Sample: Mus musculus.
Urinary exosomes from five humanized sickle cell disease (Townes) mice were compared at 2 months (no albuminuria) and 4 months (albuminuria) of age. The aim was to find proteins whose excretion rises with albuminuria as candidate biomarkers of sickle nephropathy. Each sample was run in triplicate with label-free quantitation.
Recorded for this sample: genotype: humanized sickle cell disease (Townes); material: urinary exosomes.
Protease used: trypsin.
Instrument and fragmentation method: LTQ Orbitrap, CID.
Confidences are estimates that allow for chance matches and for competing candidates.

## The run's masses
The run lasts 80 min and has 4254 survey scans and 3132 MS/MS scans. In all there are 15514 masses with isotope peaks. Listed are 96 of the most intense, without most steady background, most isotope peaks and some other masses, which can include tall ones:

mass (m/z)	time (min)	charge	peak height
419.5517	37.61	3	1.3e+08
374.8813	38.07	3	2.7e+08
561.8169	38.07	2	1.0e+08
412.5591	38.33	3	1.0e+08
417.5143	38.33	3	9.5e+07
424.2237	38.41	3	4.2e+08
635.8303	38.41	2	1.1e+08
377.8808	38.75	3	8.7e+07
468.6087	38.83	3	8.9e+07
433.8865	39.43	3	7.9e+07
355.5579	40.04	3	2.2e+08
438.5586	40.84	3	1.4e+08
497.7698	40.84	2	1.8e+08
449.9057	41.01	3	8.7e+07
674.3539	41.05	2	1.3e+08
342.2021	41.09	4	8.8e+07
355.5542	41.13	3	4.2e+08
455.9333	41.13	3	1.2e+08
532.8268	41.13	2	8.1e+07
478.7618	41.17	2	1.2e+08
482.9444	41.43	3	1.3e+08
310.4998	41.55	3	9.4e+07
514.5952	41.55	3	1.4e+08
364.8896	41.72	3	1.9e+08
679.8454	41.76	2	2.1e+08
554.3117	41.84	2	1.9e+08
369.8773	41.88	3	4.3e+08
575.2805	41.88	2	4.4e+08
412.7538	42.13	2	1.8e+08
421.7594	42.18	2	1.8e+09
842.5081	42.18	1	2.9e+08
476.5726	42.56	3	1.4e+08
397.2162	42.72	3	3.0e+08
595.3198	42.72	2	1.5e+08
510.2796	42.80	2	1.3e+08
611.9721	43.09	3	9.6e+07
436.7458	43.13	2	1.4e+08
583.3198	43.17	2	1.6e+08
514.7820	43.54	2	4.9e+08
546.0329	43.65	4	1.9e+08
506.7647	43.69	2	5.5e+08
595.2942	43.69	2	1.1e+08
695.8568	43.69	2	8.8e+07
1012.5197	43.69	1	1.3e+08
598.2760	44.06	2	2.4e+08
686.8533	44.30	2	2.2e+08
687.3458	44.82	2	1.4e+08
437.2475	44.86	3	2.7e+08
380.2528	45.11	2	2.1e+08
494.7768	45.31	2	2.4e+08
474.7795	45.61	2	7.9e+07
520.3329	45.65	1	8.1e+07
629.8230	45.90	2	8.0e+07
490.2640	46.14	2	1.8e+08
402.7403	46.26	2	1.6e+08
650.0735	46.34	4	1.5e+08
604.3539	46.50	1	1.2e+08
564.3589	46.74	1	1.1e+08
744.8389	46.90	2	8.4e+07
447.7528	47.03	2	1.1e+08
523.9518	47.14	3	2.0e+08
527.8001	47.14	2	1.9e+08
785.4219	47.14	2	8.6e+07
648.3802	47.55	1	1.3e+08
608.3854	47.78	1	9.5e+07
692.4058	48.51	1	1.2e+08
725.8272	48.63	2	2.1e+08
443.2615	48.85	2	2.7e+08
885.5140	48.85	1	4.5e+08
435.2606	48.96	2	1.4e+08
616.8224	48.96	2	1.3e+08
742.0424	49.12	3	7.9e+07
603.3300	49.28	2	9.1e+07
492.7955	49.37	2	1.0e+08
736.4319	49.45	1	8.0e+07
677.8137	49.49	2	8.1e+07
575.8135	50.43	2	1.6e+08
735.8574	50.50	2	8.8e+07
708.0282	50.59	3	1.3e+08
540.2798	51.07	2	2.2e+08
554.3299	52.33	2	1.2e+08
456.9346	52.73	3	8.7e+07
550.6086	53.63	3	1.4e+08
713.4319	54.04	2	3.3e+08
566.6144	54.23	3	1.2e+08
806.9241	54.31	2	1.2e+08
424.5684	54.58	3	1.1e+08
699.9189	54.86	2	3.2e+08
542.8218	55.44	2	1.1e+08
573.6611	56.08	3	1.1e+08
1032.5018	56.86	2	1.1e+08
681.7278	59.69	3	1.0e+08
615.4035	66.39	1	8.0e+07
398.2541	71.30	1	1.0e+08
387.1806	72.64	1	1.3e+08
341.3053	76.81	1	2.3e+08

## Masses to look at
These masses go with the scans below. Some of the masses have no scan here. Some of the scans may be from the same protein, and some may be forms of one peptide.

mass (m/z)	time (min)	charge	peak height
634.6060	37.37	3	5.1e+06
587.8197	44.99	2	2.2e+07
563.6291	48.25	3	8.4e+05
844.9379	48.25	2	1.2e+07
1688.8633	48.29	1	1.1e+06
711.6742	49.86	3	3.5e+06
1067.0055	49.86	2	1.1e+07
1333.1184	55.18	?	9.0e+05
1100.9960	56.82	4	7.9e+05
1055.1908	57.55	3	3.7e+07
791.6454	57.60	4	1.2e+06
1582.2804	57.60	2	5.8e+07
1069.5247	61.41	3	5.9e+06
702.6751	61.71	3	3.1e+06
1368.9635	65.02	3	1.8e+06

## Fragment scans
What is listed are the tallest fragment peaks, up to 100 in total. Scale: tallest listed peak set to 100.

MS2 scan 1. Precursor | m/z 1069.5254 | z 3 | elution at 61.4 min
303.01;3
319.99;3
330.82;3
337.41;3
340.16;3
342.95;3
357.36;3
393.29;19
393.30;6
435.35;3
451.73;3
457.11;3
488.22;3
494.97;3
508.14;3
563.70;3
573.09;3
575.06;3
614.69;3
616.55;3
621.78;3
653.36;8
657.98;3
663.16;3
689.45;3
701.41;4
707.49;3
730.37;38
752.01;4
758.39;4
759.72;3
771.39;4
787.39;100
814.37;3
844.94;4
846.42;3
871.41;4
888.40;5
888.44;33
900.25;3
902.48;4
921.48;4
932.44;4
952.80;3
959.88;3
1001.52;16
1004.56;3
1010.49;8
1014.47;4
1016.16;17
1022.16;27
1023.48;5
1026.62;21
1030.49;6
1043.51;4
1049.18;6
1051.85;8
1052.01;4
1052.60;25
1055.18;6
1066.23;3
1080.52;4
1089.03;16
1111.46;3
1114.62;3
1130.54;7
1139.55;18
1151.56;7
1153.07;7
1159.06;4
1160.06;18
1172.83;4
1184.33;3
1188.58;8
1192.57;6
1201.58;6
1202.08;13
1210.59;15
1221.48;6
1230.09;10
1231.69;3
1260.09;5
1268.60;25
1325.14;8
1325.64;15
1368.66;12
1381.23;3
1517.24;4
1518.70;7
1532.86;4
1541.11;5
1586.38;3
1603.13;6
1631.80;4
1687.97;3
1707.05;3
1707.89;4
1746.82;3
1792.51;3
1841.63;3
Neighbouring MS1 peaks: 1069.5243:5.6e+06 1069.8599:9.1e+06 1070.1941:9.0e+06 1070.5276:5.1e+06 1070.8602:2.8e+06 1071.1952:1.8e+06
Ranked matches:
#1 [Carbamyl]-VGTGLSLC[Carbamidomethyl]AQGC[Carbamidomethyl]SAILDTGTSLITGPSEEIR [speculative]
Ion assignments: 340.16 (b4-H2O), 653.36 (b7-H2O), 730.37 (y6), 787.39 (y7), 844.94 (y16 2+), 871.41 (y8-NH3), 888.44 (y8), 1001.52 (y9), 1022.16 (y30 3+), 1030.49 (b10), 1052.01 (y20-NH3 2+), 1080.52 (y21-NH3 2+), 1114.62 (y10), 1153.07 (y22 2+), 1188.58 (y23 2+), 1260.09 (y24-NH3 2+), 1268.60 (y24 2+), 1325.14 (y25 2+), 1325.64 (y25 2+ isotope), 1368.66 (y26 2+), 1518.70 (b15), 1631.80 (b16), 1746.82 (b17)

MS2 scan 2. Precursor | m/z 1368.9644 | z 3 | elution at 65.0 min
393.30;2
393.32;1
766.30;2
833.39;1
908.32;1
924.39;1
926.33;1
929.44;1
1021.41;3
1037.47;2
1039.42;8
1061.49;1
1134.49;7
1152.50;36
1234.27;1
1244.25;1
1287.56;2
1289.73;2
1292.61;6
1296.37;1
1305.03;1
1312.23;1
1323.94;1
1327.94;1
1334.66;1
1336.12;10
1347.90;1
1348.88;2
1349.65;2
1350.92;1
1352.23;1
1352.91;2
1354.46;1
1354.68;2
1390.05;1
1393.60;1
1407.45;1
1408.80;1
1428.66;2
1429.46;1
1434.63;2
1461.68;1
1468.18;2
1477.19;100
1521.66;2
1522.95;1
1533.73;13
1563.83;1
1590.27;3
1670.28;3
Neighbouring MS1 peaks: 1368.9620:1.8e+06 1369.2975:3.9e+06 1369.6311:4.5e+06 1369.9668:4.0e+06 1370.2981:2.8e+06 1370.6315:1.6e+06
Ranked matches:
#1 DC[Carbamidomethyl]VYDLC[Carbamidomethyl]LLPGQSGPLC[Carbamidomethyl]DALAAYAAAC[Carbamidomethyl]QAAGGTVHPWR [tentative]
Ion assignments: 766.30 (b6), 908.32 (b7-H2O), 926.33 (b7), 929.44 (y18 2+), 1021.41 (b8-H2O), 1039.42 (b8), 1134.49 (b9-H2O), 1152.50 (b9), 1244.25 (y35 3+), 1292.61 (y25 2+), 1336.12 (y26 2+), 1428.66 (y28 2+), 1434.63 (b12), 1468.18 (y29-H2O 2+), 1477.19 (y29 2+), 1521.66 (b13), 1533.73 (y30 2+), 1590.27 (y31 2+), 1670.28 (y32 2+)

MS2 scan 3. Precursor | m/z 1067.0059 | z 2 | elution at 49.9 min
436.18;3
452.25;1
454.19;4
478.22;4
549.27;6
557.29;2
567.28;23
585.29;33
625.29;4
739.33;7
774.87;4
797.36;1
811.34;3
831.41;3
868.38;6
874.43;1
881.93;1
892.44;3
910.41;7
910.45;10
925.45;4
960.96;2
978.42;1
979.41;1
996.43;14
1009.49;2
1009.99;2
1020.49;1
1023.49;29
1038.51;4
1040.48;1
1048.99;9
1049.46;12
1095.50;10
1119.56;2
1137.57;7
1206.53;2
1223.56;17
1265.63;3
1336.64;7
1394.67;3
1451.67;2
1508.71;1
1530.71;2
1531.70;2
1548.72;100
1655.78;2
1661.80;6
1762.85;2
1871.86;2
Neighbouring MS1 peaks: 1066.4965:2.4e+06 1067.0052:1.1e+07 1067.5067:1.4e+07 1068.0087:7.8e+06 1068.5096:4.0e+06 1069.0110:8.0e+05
Ranked matches:
#1 DPASTLPDIQVQENFSESR [firm]
Ion assignments: 454.19 (b5-H2O), 478.22 (y4), 557.29 (a6), 567.28 (b6-H2O), 585.29 (b6), 625.29 (y5), 739.33 (y6), 774.87 (y13 2+), 797.36 (b8), 831.41 (y14 2+), 868.38 (y7), 881.93 (y15 2+), 892.44 (b9-H2O), 910.45 (b9), 925.45 (y16 2+), 960.96 (y17 2+), 978.42 (y8-H2O), 979.41 (y8-NH3), 996.43 (y8), 1009.49 (y18 2+), 1009.99 (y18 2+ isotope), 1020.49 (b10-H2O), 1038.51 (b10), 1095.50 (y9), 1119.56 (b11-H2O), 1137.57 (b11), 1206.53 (y10-NH3), 1223.56 (y10), 1265.63 (b12), 1336.64 (y11), 1394.67 (b13), 1451.67 (y12), 1508.71 (b14), 1530.71 (y13-H2O), 1531.70 (y13-NH3), 1548.72 (y13), 1655.78 (b15), 1661.80 (y14), 1762.85 (y15), 1871.86 (b17)

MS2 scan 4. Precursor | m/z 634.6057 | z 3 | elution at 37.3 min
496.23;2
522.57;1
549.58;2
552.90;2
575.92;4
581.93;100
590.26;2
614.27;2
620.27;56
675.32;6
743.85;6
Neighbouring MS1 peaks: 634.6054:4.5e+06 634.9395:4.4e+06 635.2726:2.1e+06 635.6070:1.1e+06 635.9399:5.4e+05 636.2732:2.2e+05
Ranked matches:
#1 [Carbamyl]-DPC[Carbamidomethyl]HGITC[Carbamidomethyl]RPQETC[Carbamidomethyl]K [speculative]
Ion assignments: 496.23 (y12 3+), 549.58 (y13 3+), 581.93 (y14 3+), 590.26 (y9 2+), 675.32 (y11 2+), 743.85 (y12 2+)

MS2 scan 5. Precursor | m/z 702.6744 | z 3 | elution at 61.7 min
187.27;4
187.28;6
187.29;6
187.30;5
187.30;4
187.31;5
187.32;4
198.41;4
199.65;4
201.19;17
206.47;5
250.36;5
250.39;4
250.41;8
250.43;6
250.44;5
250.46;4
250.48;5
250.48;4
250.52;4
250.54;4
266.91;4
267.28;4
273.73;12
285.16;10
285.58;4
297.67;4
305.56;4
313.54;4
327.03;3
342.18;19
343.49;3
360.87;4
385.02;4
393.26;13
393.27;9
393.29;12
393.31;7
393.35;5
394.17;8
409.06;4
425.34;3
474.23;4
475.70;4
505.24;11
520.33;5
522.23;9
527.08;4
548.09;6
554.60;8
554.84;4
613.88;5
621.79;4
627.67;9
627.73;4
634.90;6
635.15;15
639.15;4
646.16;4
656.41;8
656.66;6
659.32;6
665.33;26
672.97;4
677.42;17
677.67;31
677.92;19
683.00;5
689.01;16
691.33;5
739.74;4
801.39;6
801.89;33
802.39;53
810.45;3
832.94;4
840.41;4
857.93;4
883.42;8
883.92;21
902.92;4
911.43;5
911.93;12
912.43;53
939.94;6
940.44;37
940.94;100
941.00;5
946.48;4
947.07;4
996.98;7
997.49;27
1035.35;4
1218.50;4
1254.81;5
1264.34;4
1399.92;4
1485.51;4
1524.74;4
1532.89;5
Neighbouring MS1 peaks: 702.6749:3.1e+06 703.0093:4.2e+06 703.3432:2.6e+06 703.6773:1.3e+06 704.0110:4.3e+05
Ranked matches: unassigned

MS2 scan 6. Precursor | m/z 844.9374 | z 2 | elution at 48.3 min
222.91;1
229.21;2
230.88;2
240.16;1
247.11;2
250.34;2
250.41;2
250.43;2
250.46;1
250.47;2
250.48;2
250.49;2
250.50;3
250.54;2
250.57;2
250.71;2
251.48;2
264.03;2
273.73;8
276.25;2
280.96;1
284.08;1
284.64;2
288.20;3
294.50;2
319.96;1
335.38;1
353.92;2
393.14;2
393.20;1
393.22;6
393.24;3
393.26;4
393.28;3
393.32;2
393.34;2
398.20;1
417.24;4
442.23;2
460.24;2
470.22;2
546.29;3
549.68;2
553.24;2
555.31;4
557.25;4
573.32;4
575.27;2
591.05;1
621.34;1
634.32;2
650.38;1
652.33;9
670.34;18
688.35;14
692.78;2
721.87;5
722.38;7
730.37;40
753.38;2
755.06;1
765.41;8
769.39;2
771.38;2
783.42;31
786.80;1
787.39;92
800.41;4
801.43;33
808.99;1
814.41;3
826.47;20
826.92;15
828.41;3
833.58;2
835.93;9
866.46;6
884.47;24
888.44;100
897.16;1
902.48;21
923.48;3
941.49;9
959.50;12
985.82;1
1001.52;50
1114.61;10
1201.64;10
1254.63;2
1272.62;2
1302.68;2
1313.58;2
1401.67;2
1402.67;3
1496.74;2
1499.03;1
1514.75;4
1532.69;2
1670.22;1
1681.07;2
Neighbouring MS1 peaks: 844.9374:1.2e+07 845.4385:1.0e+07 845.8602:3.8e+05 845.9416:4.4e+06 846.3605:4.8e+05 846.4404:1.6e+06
Ranked matches:
#1 LDTGTSLITGPSEEIR [firm]
Ion assignments: 288.20 (y2), 417.24 (y3), 470.22 (b5-H2O), 546.29 (y4), 557.25 (b6-H2O), 575.27 (b6), 670.34 (b7-H2O), 688.35 (b7), 721.87 (y14-H2O 2+), 722.38 (y14-H2O 2+ isotope), 730.37 (y6), 783.42 (b8-H2O), 787.39 (y7), 801.43 (b8), 835.93 (prec-H2O 2+), 884.47 (b9-H2O), 888.44 (y8), 902.48 (b9), 941.49 (b10-H2O), 959.50 (b10), 1001.52 (y9), 1114.61 (y10), 1201.64 (y11), 1254.63 (b13-H2O), 1272.62 (b13), 1302.68 (y12), 1401.67 (b14), 1402.67 (b14 isotope), 1496.74 (b15-H2O), 1514.75 (b15)

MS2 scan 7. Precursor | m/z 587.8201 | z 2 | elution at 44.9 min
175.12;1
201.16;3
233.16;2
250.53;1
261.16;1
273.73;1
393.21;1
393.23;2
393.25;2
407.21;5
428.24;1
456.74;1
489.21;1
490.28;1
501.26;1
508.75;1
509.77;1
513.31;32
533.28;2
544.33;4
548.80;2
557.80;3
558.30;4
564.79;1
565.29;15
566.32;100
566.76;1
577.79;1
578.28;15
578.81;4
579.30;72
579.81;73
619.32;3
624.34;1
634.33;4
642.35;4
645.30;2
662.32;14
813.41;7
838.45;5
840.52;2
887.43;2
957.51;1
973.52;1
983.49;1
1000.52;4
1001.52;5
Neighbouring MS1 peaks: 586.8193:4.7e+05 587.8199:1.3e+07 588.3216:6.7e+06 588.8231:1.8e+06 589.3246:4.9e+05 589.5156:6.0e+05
Ranked matches:
#1 [Carbamyl]-LYGREPQLR [good]
Ion assignments: 175.12 (y1), 428.24 (y7 2+), 501.26 (y8-NH3 2+), 509.77 (y8 2+), 513.31 (y4), 533.28 (b4), 578.81 (prec-H2O 2+), 579.30 (prec-NH3 2+), 579.81 (prec-NH3 2+ isotope), 624.34 (y5-H2O), 634.33 (a5), 642.35 (y5), 645.30 (b5-NH3), 662.32 (b5), 838.45 (y7-NH3), 887.43 (b7), 983.49 (b8-NH3), 1000.52 (b8), 1001.52 (y8-NH3)

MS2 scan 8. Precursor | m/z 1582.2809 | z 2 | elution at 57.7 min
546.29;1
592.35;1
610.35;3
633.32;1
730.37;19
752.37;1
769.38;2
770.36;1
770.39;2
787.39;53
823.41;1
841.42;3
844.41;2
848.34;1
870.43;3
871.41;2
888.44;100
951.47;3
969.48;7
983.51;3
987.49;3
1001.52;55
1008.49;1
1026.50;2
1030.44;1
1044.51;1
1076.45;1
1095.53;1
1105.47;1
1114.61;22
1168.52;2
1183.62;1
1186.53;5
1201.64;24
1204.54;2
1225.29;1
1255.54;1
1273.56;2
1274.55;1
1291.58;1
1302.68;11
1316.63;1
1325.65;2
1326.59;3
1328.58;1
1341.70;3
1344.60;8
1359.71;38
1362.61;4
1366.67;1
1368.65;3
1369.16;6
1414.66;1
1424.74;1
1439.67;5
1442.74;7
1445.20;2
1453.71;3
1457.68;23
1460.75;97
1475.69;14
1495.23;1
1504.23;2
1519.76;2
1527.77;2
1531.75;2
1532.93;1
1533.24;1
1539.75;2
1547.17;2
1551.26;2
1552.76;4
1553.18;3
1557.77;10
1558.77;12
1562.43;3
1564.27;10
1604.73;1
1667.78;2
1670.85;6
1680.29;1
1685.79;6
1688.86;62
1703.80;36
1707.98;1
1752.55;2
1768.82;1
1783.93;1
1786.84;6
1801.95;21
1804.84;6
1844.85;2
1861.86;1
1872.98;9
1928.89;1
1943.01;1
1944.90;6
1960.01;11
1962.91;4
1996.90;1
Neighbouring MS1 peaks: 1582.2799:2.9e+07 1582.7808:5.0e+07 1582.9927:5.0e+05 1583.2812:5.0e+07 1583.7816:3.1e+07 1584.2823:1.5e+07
Against scan 6, this peptide measures about 1474.69 Da heavier. Shared peaks include that scan's y4, y6, y7, y8, y9, y10, y11 and y12.
Ranked matches:
#1 VGTGLSLC[Carbamidomethyl]AQGC[Carbamidomethyl]SAILDTGTSLITGPSEEIR [firm]
Ion assignments: 546.29 (y4), 610.35 (b7-H2O), 633.32 (y5), 730.37 (y6), 769.38 (y7-H2O), 770.36 (y7-NH3), 770.39 (b8-H2O), 787.39 (y7), 841.42 (b9-H2O), 870.43 (y8-H2O), 871.41 (y8-NH3), 888.44 (y8), 969.48 (b10-H2O), 983.51 (y9-H2O), 987.49 (b10), 1001.52 (y9), 1026.50 (b11-H2O), 1044.51 (b11), 1114.61 (y10), 1183.62 (y11-H2O), 1186.53 (b12-H2O), 1201.64 (y11), 1204.54 (b12), 1273.56 (b13-H2O), 1274.55 (b13-NH3), 1291.58 (b13), 1302.68 (y12), 1316.63 (y25-NH3 2+), 1341.70 (y13-H2O), 1344.60 (b14-H2O), 1359.71 (y13), 1362.61 (b14), 1368.65 (y26 2+), 1369.16 (y26 2+ isotope), 1442.74 (y14-H2O), 1445.20 (y28-NH3 2+), 1453.71 (y28 2+), 1457.68 (b15-H2O), 1460.75 (y14), 1475.69 (b15), 1495.23 (y29-H2O 2+), 1504.23 (y29 2+), 1557.77 (y15-H2O), 1558.77 (y15-H2O isotope), 1670.85 (y16-H2O), 1685.79 (b17-H2O), 1688.86 (y16), 1703.80 (b17), 1783.93 (y17-H2O), 1786.84 (b18-H2O), 1801.95 (y17), 1804.84 (b18), 1844.85 (b19-NH3), 1861.86 (b19), 1872.98 (y18), 1944.90 (b20-H2O), 1960.01 (y19), 1962.91 (b20)

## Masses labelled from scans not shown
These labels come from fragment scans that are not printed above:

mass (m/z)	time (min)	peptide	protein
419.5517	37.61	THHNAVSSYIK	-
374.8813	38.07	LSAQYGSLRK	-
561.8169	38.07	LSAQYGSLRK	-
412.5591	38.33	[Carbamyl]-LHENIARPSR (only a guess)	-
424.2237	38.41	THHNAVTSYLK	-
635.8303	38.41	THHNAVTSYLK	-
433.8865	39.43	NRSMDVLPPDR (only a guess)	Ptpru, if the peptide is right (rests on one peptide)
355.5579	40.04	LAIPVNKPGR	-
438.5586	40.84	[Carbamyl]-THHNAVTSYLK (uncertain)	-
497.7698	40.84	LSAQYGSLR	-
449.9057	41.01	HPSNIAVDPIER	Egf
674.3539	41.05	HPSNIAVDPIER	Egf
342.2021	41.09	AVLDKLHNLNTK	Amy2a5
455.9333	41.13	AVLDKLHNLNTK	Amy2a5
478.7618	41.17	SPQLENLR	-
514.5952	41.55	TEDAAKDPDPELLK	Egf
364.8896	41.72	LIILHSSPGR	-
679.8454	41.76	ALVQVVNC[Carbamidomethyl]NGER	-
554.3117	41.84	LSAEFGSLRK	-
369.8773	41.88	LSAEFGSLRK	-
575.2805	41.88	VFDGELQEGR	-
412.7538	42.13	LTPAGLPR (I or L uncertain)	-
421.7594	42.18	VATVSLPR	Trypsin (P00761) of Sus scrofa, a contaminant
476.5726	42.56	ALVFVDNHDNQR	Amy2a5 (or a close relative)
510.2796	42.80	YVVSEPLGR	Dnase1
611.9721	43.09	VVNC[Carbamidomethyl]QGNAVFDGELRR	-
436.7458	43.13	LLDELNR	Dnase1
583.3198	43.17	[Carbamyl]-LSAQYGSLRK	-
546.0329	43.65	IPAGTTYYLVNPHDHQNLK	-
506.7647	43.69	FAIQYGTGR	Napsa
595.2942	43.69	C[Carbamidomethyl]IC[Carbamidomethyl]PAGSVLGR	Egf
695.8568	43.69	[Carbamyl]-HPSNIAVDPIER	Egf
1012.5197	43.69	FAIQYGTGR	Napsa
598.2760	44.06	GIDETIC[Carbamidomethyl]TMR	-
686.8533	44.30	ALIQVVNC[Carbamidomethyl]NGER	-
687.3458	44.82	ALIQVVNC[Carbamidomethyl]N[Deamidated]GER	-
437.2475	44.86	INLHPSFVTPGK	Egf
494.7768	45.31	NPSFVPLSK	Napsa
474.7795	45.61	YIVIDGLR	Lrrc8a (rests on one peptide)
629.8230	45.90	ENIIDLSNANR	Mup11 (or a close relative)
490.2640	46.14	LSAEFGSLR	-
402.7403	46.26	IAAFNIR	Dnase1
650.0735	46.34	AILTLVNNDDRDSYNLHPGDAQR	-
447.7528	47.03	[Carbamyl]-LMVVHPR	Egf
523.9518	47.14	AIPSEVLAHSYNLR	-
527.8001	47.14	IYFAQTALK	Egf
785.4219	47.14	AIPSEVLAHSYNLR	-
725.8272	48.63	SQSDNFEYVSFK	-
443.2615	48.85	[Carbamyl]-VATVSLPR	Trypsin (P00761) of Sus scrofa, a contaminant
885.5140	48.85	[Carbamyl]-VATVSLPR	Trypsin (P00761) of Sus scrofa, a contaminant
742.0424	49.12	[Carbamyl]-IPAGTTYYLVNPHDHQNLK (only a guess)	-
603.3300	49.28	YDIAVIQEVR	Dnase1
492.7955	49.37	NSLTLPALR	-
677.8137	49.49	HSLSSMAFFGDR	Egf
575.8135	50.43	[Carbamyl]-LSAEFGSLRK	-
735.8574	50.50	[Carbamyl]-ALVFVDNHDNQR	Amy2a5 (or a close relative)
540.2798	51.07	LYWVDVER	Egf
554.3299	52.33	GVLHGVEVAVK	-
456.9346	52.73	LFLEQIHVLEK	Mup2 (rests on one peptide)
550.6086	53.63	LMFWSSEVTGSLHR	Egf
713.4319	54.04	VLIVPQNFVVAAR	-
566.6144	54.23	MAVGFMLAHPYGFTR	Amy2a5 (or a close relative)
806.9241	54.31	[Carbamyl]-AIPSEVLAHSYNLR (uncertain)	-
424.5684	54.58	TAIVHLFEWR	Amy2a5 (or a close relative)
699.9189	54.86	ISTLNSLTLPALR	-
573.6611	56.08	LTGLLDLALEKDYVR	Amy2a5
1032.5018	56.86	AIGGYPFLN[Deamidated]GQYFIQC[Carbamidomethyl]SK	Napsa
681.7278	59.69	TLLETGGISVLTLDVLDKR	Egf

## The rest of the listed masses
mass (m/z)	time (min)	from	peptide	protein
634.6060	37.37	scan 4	[Carbamyl]-DPC[Carbamidomethyl]HGITC[Carbamidomethyl]RPQETC[Carbamidomethyl]K (only a guess)	Fcgbp, if the peptide is right
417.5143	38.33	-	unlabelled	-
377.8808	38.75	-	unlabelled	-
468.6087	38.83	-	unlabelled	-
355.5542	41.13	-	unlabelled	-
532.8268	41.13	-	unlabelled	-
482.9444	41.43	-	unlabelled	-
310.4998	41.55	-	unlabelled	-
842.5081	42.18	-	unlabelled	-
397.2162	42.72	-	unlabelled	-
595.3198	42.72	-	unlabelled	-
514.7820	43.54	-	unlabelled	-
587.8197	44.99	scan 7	[Carbamyl]-LYGREPQLR	Ambp
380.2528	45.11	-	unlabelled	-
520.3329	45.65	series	probably a PEG-type polymer or detergent, in a series with steps of C2H4O	-
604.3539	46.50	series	probably a PEG-type polymer or detergent, in a series with steps of C2H4O	-
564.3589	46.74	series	probably a PEG-type polymer or detergent, in a series with steps of C2H4O	-
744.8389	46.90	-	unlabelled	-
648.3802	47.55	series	probably a PEG-type polymer or detergent, in a series with steps of C2H4O	-
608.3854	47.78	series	probably a PEG-type polymer or detergent, in a series with steps of C2H4O	-
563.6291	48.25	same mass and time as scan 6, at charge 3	LDTGTSLITGPSEEIR	Napsa
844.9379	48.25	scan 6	LDTGTSLITGPSEEIR	Napsa
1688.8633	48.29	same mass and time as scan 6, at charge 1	LDTGTSLITGPSEEIR	Napsa
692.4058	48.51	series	probably a PEG-type polymer or detergent, in a series with steps of C2H4O	-
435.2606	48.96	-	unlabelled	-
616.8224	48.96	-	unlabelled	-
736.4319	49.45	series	probably a PEG-type polymer or detergent, in a series with steps of C2H4O	-
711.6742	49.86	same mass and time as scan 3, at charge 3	DPASTLPDIQVQENFSESR	Ambp
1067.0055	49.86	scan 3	DPASTLPDIQVQENFSESR	Ambp
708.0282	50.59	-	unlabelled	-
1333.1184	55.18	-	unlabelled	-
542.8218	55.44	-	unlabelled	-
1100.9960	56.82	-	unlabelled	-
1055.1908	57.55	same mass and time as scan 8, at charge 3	VGTGLSLC[Carbamidomethyl]AQGC[Carbamidomethyl]SAILDTGTSLITGPSEEIR	Napsa
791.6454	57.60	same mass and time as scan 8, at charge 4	VGTGLSLC[Carbamidomethyl]AQGC[Carbamidomethyl]SAILDTGTSLITGPSEEIR	Napsa
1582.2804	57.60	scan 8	VGTGLSLC[Carbamidomethyl]AQGC[Carbamidomethyl]SAILDTGTSLITGPSEEIR	Napsa
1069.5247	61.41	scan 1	[Carbamyl]-VGTGLSLC[Carbamidomethyl]AQGC[Carbamidomethyl]SAILDTGTSLITGPSEEIR (only a guess)	Napsa, if the peptide is right
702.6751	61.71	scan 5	unlabelled	-
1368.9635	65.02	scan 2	DC[Carbamidomethyl]VYDLC[Carbamidomethyl]LLPGQSGPLC[Carbamidomethyl]DALAAYAAAC[Carbamidomethyl]QAAGGTVHPWR (uncertain)	Fcgbp, if the peptide is right
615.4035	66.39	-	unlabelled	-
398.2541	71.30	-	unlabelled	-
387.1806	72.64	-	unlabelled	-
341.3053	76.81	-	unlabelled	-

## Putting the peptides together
- Scans 3 and 7: 2 peptides of Protein AMBP (Ambp, Q07456). These scans cover residues 20-38 and 149-157 of its 349 residues.
- Scans 6 and 8: 2 peptides of Napsin-A (Napsa, O09043). These scans cover residues 262-292 of its 419 residues. Scan 1 may belong here too.